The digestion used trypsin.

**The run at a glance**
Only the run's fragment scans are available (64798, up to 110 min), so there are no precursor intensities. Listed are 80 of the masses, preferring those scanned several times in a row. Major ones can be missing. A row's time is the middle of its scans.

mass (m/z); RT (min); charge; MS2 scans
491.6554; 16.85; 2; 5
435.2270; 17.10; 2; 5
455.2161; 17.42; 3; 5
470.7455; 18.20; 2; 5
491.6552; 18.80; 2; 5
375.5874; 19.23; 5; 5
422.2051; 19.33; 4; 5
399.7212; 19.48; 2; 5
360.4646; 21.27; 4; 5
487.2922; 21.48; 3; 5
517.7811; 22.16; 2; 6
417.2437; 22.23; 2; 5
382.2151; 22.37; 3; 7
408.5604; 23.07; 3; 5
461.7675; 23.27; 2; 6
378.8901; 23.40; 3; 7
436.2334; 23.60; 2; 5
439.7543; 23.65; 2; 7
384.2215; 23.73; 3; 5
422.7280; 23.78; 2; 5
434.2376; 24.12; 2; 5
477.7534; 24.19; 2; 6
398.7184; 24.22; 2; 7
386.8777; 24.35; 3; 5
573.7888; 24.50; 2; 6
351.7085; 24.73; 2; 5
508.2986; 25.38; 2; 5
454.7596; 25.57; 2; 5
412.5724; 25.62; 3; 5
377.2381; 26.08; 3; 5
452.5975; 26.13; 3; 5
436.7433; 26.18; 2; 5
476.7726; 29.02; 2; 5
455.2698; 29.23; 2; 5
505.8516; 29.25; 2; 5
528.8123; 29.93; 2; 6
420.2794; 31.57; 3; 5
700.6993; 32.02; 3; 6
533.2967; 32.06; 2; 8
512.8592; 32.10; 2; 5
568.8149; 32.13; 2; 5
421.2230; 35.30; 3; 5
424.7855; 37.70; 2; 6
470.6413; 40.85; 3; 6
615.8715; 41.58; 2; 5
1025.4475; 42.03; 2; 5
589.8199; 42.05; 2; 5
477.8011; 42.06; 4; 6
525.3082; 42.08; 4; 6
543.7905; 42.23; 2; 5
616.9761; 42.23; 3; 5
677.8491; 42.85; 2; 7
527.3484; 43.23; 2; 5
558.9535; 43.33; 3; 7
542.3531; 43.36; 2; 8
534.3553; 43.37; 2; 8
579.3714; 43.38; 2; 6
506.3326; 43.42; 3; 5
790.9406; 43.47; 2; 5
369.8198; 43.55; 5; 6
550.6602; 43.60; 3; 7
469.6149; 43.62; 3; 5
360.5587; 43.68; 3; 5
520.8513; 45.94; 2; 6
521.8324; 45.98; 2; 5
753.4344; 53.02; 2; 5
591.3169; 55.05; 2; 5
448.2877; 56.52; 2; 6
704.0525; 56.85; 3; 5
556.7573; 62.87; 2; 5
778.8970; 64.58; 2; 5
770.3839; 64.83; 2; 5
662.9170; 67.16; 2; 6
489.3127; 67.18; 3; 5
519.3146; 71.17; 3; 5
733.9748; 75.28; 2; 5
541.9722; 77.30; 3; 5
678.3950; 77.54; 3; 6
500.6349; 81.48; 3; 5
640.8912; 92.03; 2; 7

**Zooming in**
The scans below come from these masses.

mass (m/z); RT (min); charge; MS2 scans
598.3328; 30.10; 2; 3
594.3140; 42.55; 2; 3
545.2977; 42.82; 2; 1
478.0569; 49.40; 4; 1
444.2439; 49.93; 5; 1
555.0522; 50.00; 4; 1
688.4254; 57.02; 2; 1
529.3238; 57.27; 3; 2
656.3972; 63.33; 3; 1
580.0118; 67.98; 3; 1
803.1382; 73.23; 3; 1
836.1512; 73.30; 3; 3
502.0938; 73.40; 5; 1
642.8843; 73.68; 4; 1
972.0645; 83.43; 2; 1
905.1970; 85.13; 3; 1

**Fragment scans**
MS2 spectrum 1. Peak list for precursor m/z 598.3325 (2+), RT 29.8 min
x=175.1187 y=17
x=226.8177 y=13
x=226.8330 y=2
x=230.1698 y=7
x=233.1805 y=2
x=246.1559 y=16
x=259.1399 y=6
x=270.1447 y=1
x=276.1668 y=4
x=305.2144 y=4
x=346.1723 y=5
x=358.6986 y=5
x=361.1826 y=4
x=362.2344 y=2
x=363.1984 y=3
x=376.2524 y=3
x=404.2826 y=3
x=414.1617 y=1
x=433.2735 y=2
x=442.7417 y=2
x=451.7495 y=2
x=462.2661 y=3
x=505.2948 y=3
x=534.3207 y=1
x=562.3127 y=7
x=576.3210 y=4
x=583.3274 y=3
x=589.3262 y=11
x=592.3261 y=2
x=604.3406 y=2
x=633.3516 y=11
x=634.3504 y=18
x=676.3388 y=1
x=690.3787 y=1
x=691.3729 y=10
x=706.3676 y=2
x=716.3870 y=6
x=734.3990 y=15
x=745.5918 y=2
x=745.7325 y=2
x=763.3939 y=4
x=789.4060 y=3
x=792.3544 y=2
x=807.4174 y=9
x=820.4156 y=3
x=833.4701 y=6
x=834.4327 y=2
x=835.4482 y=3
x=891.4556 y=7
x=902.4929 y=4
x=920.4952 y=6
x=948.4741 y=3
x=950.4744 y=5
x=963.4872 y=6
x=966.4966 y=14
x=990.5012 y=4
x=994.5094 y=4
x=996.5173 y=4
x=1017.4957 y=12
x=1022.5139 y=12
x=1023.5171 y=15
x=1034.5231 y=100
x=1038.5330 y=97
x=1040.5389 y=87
Labelled peaks: 175.1187 is y1 | 259.1399 is y2-NH3 | 276.1668 is y2 | 305.2144 is cleaved tag | 346.1723 is y3-NH3 | 362.2344 is b1 | 363.1984 is y3 | 433.2735 is b2 | 462.2661 is y4 | 534.3207 is a3 | 562.3127 is b3 | 589.3262 is parent-H2O^2 | 633.3516 is b4 | 634.3504 is y6 | 716.3870 is b5-H2O | 734.3990 is b5 | 763.3939 is y7 | 833.4701 is b6 | 834.4327 is y8 | 902.4929 is b7-H2O | 920.4952 is b7
Candidates:
1. (tmtpro)-GAEATVSTR: 0.99

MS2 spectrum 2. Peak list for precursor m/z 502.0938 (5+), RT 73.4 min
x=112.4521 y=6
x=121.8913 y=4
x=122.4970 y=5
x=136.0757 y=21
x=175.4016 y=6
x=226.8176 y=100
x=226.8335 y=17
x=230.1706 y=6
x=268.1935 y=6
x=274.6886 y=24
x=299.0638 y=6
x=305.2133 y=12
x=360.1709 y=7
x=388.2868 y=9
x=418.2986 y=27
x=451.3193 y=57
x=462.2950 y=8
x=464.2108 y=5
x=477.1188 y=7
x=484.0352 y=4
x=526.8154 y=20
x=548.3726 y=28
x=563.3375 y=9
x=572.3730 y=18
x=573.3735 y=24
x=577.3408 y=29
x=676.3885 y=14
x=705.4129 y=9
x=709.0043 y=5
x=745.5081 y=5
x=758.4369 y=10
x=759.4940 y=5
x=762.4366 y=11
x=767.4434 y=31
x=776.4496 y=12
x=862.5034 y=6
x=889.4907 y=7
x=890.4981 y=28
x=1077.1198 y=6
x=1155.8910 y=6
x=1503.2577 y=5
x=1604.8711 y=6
Labelled peaks: 136.0757 is imm(Y) | 274.6886 is y2^2 | 305.2133 is cleaved tag | 451.3193 is y1 | 462.2950 is b3^2 | 526.8154 is b4^2 | 548.3726 is y2 | 577.3408 is b5^2 | 676.3885 is b7^2 | 767.4434 is b9-H2O^2 | 776.4496 is b9^2
Candidates:
1. (tmtpro)-K(tmtpro)GEETPTLSYMLPK(tmtpro): 0.99

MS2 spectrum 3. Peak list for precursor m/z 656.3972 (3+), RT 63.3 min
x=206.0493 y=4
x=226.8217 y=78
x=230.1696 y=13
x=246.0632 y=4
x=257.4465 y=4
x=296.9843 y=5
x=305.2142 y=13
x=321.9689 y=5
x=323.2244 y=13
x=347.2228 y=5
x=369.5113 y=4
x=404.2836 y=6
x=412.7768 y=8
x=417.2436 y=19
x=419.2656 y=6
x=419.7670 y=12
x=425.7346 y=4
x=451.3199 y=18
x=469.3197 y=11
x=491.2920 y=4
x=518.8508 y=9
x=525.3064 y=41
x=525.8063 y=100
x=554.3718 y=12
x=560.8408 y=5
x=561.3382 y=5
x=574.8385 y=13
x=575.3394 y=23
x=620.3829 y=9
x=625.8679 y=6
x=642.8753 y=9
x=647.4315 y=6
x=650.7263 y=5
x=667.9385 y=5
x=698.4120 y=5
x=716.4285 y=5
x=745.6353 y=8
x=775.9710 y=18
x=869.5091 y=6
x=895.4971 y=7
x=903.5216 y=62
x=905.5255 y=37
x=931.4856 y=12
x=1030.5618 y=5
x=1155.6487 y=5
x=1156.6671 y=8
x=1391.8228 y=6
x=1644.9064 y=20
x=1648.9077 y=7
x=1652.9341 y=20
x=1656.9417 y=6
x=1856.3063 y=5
Labelled peaks: 305.2142 is cleaved tag | 412.7768 is b2^2 | 417.2436 is y3 | 469.3197 is b3^2 | 518.8508 is b4^2 | 554.3718 is b5^2 | 650.7263 is parent-NH3^3 | 667.9385 is b7^2 | 775.9710 is b9^2 | 931.4856 is y8 | 1030.5618 is y9
Candidates:
1. (tmtpro)-SK(tmtpro)LVALNTDIER: 0.90

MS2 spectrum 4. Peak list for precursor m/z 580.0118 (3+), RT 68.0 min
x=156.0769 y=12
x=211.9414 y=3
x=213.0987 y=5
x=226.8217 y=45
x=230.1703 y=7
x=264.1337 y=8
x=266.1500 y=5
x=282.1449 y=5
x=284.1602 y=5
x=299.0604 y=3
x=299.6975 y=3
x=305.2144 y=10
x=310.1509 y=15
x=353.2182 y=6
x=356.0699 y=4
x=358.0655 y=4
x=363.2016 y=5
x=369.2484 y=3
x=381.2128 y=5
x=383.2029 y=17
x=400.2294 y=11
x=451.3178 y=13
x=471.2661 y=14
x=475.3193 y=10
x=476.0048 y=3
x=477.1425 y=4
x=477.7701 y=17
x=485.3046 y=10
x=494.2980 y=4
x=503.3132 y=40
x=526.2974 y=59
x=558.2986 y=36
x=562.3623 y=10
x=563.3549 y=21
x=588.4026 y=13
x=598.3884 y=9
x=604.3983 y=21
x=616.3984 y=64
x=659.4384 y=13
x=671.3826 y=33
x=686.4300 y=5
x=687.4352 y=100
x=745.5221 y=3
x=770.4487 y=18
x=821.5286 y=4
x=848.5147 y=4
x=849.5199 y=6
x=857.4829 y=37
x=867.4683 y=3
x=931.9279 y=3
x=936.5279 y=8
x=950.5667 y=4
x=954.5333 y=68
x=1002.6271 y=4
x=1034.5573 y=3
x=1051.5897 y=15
Labelled peaks: none made
Candidates: unidentified

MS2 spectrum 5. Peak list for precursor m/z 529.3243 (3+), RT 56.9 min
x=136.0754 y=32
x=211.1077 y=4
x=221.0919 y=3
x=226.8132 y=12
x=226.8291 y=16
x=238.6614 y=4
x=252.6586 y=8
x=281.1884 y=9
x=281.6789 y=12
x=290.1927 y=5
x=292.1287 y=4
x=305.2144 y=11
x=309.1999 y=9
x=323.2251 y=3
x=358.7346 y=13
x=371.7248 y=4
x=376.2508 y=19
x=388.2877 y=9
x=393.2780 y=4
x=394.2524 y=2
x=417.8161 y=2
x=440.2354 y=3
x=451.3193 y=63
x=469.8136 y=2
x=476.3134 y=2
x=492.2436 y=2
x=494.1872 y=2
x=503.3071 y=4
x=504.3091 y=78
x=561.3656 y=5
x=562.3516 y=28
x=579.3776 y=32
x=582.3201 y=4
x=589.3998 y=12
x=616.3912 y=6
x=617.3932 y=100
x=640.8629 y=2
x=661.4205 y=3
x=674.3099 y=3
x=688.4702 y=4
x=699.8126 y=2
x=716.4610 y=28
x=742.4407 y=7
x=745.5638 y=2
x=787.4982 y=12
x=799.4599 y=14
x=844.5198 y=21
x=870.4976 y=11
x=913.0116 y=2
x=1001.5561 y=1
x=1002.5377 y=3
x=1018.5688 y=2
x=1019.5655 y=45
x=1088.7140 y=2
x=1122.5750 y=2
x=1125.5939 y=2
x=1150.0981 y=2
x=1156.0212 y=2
Labelled peaks: 136.0754 is imm(Y) | 221.0919 is internal-GY | 281.6789 is y2-NH3^2 | 290.1927 is y2^2 | 292.1287 is internal-YQ | 305.2144 is cleaved tag | 371.7248 is y3^2 | 376.2508 is b1 | 451.3193 is y1 | 476.3134 is a2 | 504.3091 is b2 | 561.3656 is y2-H2O | 562.3516 is y2-NH3 | 579.3776 is y2 | 589.3998 is a3 | 617.3932 is b3 | 688.4702 is a4 | 716.4610 is b4 | 742.4407 is y3 | 787.4982 is b5 | 799.4599 is y4 | 844.5198 is b6 | 870.4976 is y5
Candidates:
1. (tmtpro)-AQLVAGYQK(tmtpro): 0.99

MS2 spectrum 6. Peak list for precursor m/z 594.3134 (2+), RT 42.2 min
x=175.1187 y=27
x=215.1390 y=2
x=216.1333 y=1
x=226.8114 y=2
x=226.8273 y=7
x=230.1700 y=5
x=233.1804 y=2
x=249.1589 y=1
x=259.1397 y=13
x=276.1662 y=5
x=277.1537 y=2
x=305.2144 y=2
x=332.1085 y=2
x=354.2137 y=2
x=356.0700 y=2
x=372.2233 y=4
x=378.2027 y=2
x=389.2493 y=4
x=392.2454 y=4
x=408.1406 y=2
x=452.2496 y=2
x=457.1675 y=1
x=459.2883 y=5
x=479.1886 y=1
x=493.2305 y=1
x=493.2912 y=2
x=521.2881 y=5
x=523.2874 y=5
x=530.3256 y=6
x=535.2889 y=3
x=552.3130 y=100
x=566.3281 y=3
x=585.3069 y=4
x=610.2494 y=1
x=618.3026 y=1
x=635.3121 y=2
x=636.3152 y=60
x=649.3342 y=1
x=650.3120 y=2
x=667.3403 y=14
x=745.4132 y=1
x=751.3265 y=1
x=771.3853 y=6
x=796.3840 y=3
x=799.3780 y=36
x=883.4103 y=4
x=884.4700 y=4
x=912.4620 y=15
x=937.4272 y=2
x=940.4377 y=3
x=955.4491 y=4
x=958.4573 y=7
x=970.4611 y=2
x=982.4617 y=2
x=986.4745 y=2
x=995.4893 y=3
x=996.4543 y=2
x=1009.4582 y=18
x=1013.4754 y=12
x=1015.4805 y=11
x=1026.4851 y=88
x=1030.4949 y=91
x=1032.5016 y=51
Labelled peaks: 175.1187 is y1 | 215.1390 is internal-LT | 249.1589 is internal-YL-CO | 259.1397 is y2-NH3 | 276.1662 is y2 | 277.1537 is internal-YL | 305.2144 is cleaved tag | 372.2233 is y3-NH3 | 378.2027 is internal-YLT | 389.2493 is y3 | 392.2454 is b1 | 408.1406 is internal-EDY | 493.2305 is internal-DYLT | 493.2912 is a2 | 521.2881 is b2 | 535.2889 is y4-NH3 | 552.3130 is y4 | 585.3069 is parent-H2O^2 | 618.3026 is b3-H2O | 636.3152 is b3 | 649.3342 is y5-H2O | 650.3120 is y5-NH3 | 667.3403 is y5 | 771.3853 is a4 | 796.3840 is y6 | 799.3780 is b4 | 884.4700 is a5 | 912.4620 is b5
Candidates:
1. (tmtpro)-SEDYLTR: 0.99

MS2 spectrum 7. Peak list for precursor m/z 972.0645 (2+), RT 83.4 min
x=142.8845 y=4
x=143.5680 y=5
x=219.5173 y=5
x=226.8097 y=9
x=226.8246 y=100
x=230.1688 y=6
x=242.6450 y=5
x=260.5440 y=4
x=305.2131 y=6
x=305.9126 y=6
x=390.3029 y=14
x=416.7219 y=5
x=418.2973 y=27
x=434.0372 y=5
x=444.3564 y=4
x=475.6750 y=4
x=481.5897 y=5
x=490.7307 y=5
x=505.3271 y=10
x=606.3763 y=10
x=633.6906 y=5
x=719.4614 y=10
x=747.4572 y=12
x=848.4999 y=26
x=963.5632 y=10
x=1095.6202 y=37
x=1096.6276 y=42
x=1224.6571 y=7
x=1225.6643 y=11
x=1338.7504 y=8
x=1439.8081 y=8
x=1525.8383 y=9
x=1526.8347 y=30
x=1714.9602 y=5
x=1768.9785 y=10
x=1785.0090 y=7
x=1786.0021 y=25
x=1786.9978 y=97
Labelled peaks: 305.2131 is cleaved tag | 390.3029 is a1 | 418.2973 is b1 | 505.3271 is b2 | 606.3763 is b3 | 719.4614 is b4 | 848.4999 is b5 | 963.5632 is parent-NH3^2 | 1095.6202 is y10 | 1096.6276 is y10 M+1 | 1224.6571 is y11 | 1525.8383 is y14 | 1768.9785 is b14
Candidates:
1. (tmtpro)-LSTLEPNINLLQAGR: 0.90

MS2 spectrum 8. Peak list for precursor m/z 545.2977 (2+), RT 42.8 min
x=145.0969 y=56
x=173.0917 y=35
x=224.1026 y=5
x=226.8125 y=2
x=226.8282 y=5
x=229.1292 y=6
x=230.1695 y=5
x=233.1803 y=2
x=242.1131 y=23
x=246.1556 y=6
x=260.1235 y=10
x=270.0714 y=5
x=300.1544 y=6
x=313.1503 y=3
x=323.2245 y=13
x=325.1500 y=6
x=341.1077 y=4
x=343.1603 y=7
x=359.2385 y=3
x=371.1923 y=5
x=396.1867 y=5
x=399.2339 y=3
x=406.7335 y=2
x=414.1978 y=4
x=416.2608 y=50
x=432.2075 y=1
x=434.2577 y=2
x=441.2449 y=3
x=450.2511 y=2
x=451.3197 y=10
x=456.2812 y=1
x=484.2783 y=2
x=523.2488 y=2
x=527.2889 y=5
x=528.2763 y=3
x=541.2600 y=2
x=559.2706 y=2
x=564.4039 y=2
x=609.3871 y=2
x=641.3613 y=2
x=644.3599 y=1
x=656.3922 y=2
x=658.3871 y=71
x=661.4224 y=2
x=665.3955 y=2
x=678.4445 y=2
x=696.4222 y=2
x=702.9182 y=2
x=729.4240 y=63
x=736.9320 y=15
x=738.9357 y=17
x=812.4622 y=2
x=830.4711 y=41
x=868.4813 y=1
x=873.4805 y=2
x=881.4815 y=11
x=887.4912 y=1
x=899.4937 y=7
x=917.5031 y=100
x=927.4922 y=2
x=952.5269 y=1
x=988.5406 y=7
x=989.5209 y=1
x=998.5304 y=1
Labelled peaks: 145.0969 is a2 | 173.0917 is b2 | 229.1292 is y2-NH3 | 242.1131 is b3-H2O | 246.1556 is y2 | 260.1235 is b3 | 300.1544 is internal-LEG | 343.1603 is b4-H2O | 359.2385 is y3 | 371.1923 is internal-ALEG | 399.2339 is y4-NH3 | 406.7335 is y8-H2O^2 | 414.1978 is b5-H2O | 416.2608 is y4 | 432.2075 is b5 | 450.2511 is y9-H2O^2 | 528.2763 is y5-NH3 | 641.3613 is y6-NH3 | 658.3871 is y6 | 729.4240 is y7 | 812.4622 is y8-H2O | 830.4711 is y8 | 899.4937 is y9-H2O | 917.5031 is y9 | 988.5406 is y10
Candidates:
1. TASTALEGIAR: 0.99

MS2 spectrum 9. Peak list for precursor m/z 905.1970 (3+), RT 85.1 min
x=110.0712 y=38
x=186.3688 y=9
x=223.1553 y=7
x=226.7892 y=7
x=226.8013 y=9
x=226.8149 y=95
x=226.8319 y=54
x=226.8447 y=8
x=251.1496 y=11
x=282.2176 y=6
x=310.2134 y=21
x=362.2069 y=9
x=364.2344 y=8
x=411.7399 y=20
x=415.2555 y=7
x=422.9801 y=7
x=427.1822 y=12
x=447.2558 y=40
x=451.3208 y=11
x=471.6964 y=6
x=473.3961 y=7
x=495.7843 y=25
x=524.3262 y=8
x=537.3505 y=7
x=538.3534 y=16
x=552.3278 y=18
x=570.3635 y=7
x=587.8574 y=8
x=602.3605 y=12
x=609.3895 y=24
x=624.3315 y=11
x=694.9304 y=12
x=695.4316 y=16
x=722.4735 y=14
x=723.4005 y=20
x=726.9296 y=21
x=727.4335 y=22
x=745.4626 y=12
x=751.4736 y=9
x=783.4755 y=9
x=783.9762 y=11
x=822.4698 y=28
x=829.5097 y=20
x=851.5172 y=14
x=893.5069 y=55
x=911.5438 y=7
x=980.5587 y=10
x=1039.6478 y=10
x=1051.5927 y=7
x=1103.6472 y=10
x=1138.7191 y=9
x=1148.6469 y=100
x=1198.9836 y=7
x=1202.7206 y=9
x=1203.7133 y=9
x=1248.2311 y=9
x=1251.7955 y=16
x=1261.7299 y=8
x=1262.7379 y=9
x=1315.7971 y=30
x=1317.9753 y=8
Labelled peaks: 110.0712 is imm(H) | 223.1553 is internal-LH-CO | 251.1496 is internal-LH | 310.2134 is internal-PLV | 364.2344 is internal-LHL | 427.1822 is internal-PAEE | 451.3208 is y1 | 538.3534 is y2 | 609.3895 is y3 | 624.3315 is b3 | 722.4735 is y4 | 723.4005 is b4 | 726.9296 is b11^2 | 727.4335 is b11^2 M+1 | 783.4755 is b12^2 | 783.9762 is b12^2 M+1 | 822.4698 is b5 | 829.5097 is b6-CH4SO | 851.5172 is y5 | 893.5069 is b6 | 980.5587 is y6 | 1039.6478 is b8-CH4SO | 1051.5927 is y7 | 1103.6472 is b8 | 1138.7191 is b9-CH4SO | 1148.6469 is y8 | 1202.7206 is b9 | 1251.7955 is b10-CH4SO | 1261.7299 is y9 | 1262.7379 is y9 M+1 | 1315.7971 is b10
Candidates:
1. (tmtpro)-TM(ox)AVVAPLVLHLPAEEIASK(tmtpro): 0.99

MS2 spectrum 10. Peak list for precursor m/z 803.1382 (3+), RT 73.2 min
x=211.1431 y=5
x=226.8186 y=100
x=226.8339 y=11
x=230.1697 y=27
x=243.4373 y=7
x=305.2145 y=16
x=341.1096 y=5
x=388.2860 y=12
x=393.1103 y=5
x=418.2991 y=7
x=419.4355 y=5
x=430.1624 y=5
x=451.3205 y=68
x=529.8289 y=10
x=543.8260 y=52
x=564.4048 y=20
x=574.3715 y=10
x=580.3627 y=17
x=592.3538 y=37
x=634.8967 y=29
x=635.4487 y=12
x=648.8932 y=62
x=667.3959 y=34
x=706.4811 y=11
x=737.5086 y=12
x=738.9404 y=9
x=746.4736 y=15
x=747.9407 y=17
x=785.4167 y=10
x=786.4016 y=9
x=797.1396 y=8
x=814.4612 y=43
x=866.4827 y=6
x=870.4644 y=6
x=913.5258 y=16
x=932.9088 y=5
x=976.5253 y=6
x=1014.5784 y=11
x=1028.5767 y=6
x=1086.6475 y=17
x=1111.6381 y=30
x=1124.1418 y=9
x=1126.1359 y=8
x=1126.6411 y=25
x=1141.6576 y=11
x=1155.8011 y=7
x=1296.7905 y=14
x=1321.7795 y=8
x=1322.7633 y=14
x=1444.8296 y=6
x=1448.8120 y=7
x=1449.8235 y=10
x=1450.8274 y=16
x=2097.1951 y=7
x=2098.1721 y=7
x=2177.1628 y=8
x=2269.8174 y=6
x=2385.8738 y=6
Labelled peaks: 211.1431 is internal-PL | 305.2145 is cleaved tag | 451.3205 is y1 | 543.8260 is b4^2 | 580.3627 is y2 | 592.3538 is b5^2 | 648.8932 is b6^2 | 667.3959 is y3 | 737.5086 is b1 | 738.9404 is b8-H2O^2 | 747.9407 is b8^2 | 797.1396 is parent-H2O^3 | 814.4612 is y4 | 913.5258 is y5 | 1014.5784 is y6 | 1086.6475 is b4 | 1111.6381 is y7 | 1296.7905 is b6 | 1321.7795 is y9 | 1450.8274 is y10
Candidates:
1. (tmtpro)-K(tmtpro)YGEPLPTVFSEK(tmtpro): 0.99

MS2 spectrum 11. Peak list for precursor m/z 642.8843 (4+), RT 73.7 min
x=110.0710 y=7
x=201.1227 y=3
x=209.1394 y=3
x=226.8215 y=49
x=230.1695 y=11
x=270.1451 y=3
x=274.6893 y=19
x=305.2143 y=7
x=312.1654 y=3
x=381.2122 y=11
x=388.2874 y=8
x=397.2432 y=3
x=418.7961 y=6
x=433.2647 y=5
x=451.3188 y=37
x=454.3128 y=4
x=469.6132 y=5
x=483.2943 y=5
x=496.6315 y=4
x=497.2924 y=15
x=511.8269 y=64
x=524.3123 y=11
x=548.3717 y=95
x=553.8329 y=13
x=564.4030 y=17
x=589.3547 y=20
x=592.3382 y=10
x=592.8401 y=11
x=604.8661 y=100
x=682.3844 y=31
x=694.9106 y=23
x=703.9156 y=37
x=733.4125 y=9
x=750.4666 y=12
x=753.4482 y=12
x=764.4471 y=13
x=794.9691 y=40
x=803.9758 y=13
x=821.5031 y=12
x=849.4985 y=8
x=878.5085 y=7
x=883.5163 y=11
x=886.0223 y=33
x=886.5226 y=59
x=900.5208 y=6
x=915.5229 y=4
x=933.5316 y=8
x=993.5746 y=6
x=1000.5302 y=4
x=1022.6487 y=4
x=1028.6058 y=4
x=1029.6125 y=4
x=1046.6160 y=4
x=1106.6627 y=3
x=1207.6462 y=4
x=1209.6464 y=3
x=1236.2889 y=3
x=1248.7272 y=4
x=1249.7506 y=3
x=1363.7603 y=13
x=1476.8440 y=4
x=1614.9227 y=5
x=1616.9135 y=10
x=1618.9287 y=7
Labelled peaks: 201.1227 is internal-TV | 274.6893 is y2^2 | 305.2143 is cleaved tag | 418.7961 is b2^2 | 451.3188 is y1 | 454.3128 is b3^2 | 511.8269 is b4^2 | 548.3717 is y2 | 604.8661 is b5^2 | 694.9106 is b7-H2O^2 | 703.9156 is b7^2 | 753.4482 is b8^2 | 764.4471 is y4 | 794.9691 is b9-H2O^2 | 803.9758 is b9^2 | 1022.6487 is b4
Candidates:
1. (tmtpro)-VK(tmtpro)ADWPTVTVVSEPK(tmtpro): 0.99
Likely also present: (tmtpro)-RLYQQLAADLK(tmtpro), charge 3, m/z 643.06; its peaks: 564.4030 is y2 | 750.4666 is y4 | 821.5031 is y5 | 993.5746 is b5 | 1106.6627 is b6 | 1248.7272 is b8 | 1363.7603 is b9 | 1476.8440 is b10

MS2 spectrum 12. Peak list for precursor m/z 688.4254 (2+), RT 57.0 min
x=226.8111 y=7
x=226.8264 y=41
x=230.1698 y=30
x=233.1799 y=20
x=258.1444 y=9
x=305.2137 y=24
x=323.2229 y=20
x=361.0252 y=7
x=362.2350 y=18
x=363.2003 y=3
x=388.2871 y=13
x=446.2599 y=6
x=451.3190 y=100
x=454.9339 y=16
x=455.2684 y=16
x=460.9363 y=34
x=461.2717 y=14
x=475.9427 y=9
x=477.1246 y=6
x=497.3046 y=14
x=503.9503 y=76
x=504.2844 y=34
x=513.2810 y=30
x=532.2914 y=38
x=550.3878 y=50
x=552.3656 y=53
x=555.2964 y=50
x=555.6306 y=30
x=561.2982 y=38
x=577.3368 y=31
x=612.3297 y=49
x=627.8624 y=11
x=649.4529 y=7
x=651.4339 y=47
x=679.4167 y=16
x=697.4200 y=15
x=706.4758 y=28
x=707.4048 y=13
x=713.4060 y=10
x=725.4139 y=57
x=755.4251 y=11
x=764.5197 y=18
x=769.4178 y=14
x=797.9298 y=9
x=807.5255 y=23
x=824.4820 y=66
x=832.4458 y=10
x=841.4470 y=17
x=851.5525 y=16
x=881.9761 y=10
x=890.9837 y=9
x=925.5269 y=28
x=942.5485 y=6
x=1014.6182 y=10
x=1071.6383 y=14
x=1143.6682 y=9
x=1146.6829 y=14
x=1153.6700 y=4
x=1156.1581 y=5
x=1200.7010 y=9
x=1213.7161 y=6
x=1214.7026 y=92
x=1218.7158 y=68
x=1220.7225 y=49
Labelled peaks: 305.2137 is cleaved tag | 362.2350 is b1 | 451.3190 is y1 | 497.3046 is a2 | 552.3656 is y2 | 612.3297 is b3 | 651.4339 is y3 | 679.4167 is parent-H2O^2 | 697.4200 is a4 | 707.4048 is b4-H2O | 725.4139 is b4 | 764.5197 is y4 | 824.4820 is b5 | 851.5525 is y5 | 925.5269 is b6 | 1014.6182 is y6
Candidates:
1. (tmtpro)-GYSIVTK(tmtpro): 0.99

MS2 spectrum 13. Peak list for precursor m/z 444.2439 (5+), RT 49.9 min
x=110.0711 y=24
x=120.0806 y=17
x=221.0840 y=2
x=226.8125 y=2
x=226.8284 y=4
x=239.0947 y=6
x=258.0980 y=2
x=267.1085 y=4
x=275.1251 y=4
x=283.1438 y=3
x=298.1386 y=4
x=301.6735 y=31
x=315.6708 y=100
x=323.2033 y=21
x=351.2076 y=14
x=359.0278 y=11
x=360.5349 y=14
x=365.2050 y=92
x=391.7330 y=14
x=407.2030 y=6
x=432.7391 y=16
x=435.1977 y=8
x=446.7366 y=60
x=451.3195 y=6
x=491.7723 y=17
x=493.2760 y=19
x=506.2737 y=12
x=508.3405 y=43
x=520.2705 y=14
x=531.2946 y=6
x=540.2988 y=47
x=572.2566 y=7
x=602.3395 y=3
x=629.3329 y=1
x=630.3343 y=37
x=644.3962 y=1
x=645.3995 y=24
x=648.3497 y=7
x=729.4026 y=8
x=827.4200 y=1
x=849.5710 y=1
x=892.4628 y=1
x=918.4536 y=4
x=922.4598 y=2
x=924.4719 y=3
Labelled peaks: 110.0711 is imm(H) | 120.0806 is imm(F) | 267.1085 is internal-EH | 275.1251 is internal-HH | 298.1386 is internal-PAE | 315.6708 is b3^2 | 323.2033 is y3^2 | 360.5349 is y7^3 | 365.2050 is b4^2 | 391.7330 is y4^2 | 435.1977 is internal-PAEH | 446.7366 is b5^2 | 451.3195 is y1 | 491.7723 is y6^2 | 493.2760 is b2 | 508.3405 is y2 | 520.2705 is b6^2 | 531.2946 is y7-H2O^2 | 540.2988 is y7^2 | 572.2566 is internal-PAEHH | 602.3395 is a3 | 630.3343 is b3 | 645.3995 is y3 | 729.4026 is b4 | 892.4628 is b5
Candidates:
1. (tmtpro)-MGHVYFVPAEHHGK(tmtpro): 0.99

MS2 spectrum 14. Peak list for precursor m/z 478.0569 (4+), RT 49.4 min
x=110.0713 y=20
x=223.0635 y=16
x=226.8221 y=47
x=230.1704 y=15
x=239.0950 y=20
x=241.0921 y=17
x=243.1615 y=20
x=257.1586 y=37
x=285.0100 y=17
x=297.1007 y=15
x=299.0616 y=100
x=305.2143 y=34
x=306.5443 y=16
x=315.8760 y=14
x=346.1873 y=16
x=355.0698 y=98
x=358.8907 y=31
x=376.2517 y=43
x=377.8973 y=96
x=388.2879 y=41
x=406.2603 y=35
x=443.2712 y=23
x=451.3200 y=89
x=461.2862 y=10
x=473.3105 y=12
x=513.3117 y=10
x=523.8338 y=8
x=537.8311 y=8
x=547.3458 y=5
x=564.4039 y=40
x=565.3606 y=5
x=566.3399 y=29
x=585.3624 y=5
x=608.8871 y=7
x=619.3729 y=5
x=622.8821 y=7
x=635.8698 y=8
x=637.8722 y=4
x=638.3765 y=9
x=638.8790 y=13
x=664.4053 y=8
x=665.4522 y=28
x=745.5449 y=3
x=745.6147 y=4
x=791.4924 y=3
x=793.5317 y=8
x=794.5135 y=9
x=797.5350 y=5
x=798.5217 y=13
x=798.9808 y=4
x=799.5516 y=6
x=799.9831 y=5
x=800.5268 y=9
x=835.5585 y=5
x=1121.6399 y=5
Labelled peaks: 110.0713 is imm(H) | 257.1586 is b2^2 | 305.2143 is cleaved tag | 315.8760 is b3^3 | 358.8907 is b4^3 | 376.2517 is b1 | 377.8973 is b5^3 | 451.3200 is y1 | 473.3105 is b3^2 | 513.3117 is b2 | 537.8311 is b4^2 | 564.4039 is y2 | 566.3399 is b5^2 | 619.3729 is internal-K(tmtpro)EG | 622.8821 is b6^2 | 664.4053 is b7-H2O^2 | 665.4522 is y3 | 835.5585 is y5
Candidates:
1. (tmtpro)-AHK(tmtpro)EGLTLK(tmtpro): 0.99

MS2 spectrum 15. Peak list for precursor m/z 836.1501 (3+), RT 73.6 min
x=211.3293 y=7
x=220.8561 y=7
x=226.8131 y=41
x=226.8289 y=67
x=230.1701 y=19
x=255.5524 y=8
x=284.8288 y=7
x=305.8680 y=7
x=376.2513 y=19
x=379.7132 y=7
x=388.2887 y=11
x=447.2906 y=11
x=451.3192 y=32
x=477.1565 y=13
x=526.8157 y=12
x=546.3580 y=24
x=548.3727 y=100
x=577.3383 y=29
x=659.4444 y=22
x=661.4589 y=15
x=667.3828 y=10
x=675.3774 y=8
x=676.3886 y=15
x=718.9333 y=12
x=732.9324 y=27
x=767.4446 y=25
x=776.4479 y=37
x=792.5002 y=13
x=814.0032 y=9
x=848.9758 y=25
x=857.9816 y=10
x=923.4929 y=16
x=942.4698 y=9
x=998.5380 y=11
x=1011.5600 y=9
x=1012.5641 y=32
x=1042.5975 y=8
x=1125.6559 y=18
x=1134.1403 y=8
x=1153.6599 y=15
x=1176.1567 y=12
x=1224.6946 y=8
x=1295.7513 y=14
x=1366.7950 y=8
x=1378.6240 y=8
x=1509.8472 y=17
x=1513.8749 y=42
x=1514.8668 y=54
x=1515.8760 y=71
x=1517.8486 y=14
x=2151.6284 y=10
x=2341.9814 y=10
The same neutral mass as scan 2, at another charge and at about the same time. The peaks in common include scan 2's b4^2, b5^2, b7^2, b9^2, y1 and y2.
Labelled peaks: 451.3192 is y1 | 526.8157 is b4^2 | 548.3727 is y2 | 577.3383 is b5^2 | 661.4589 is y3 | 667.3828 is b7-H2O^2 | 676.3886 is b7^2 | 732.9324 is b8^2 | 767.4446 is b9-H2O^2 | 776.4479 is b9^2 | 792.5002 is y4 | 848.9758 is b10-H2O^2 | 857.9816 is b10^2 | 923.4929 is b11^2 | 1042.5975 is y6 | 1153.6599 is b5
Candidates:
1. (tmtpro)-K(tmtpro)GEETPTLSYMLPK(tmtpro): 0.99

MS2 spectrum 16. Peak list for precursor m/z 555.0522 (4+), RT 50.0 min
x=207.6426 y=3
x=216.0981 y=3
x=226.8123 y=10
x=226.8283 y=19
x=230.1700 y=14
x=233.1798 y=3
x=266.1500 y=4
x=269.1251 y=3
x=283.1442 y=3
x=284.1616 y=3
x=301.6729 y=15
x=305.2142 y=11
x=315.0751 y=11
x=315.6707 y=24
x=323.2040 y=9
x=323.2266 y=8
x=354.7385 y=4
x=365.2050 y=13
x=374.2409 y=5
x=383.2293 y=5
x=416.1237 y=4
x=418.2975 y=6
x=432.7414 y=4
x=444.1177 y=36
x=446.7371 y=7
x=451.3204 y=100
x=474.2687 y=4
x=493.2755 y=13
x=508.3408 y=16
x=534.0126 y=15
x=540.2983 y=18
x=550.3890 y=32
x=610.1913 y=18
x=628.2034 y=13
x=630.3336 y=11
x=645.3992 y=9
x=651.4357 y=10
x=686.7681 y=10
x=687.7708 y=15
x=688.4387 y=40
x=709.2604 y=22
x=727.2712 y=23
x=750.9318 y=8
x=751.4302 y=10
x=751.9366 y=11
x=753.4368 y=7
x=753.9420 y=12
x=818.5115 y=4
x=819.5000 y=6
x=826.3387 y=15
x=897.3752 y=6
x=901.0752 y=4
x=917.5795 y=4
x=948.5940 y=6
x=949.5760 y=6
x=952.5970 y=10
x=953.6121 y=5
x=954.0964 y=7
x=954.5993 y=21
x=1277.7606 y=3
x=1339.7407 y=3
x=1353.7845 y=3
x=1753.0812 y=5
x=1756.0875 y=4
The same neutral mass as scan 13, in a different charge state and at about the same time. The peaks in common include that scan's b3^2, b4^2, b5^2, y1, y2, y3, y3^2 and y7^2.
Labelled peaks: 305.2142 is cleaved tag | 315.6707 is b3^2 | 323.2040 is y3^2 | 365.2050 is b4^2 | 446.7371 is b5^2 | 451.3204 is y1 | 493.2755 is b2 | 508.3408 is y2 | 540.2983 is y7^2 | 630.3336 is b3 | 645.3992 is y3
Candidates:
1. (tmtpro)-MGHVYFVPAEHHGK(tmtpro): 0.99

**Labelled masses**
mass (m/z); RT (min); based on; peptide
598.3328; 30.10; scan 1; (tmtpro)-GAEATVSTR
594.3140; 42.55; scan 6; (tmtpro)-SEDYLTR
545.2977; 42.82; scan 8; TASTALEGIAR
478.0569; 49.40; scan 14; (tmtpro)-AHK(tmtpro)EGLTLK(tmtpro)
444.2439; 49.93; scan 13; (tmtpro)-MGHVYFVPAEHHGK(tmtpro)
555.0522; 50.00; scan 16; (tmtpro)-MGHVYFVPAEHHGK(tmtpro)
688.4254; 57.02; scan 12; (tmtpro)-GYSIVTK(tmtpro)
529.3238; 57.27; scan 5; (tmtpro)-AQLVAGYQK(tmtpro)
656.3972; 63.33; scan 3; (tmtpro)-SK(tmtpro)LVALNTDIER
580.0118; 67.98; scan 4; unassigned
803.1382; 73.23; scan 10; (tmtpro)-K(tmtpro)YGEPLPTVFSEK(tmtpro)
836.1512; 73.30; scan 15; (tmtpro)-K(tmtpro)GEETPTLSYMLPK(tmtpro)
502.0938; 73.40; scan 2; (tmtpro)-K(tmtpro)GEETPTLSYMLPK(tmtpro)
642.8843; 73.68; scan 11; (tmtpro)-VK(tmtpro)ADWPTVTVVSEPK(tmtpro)
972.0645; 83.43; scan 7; (tmtpro)-LSTLEPNINLLQAGR
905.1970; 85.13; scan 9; (tmtpro)-TM(ox)AVVAPLVLHLPAEEIASK(tmtpro)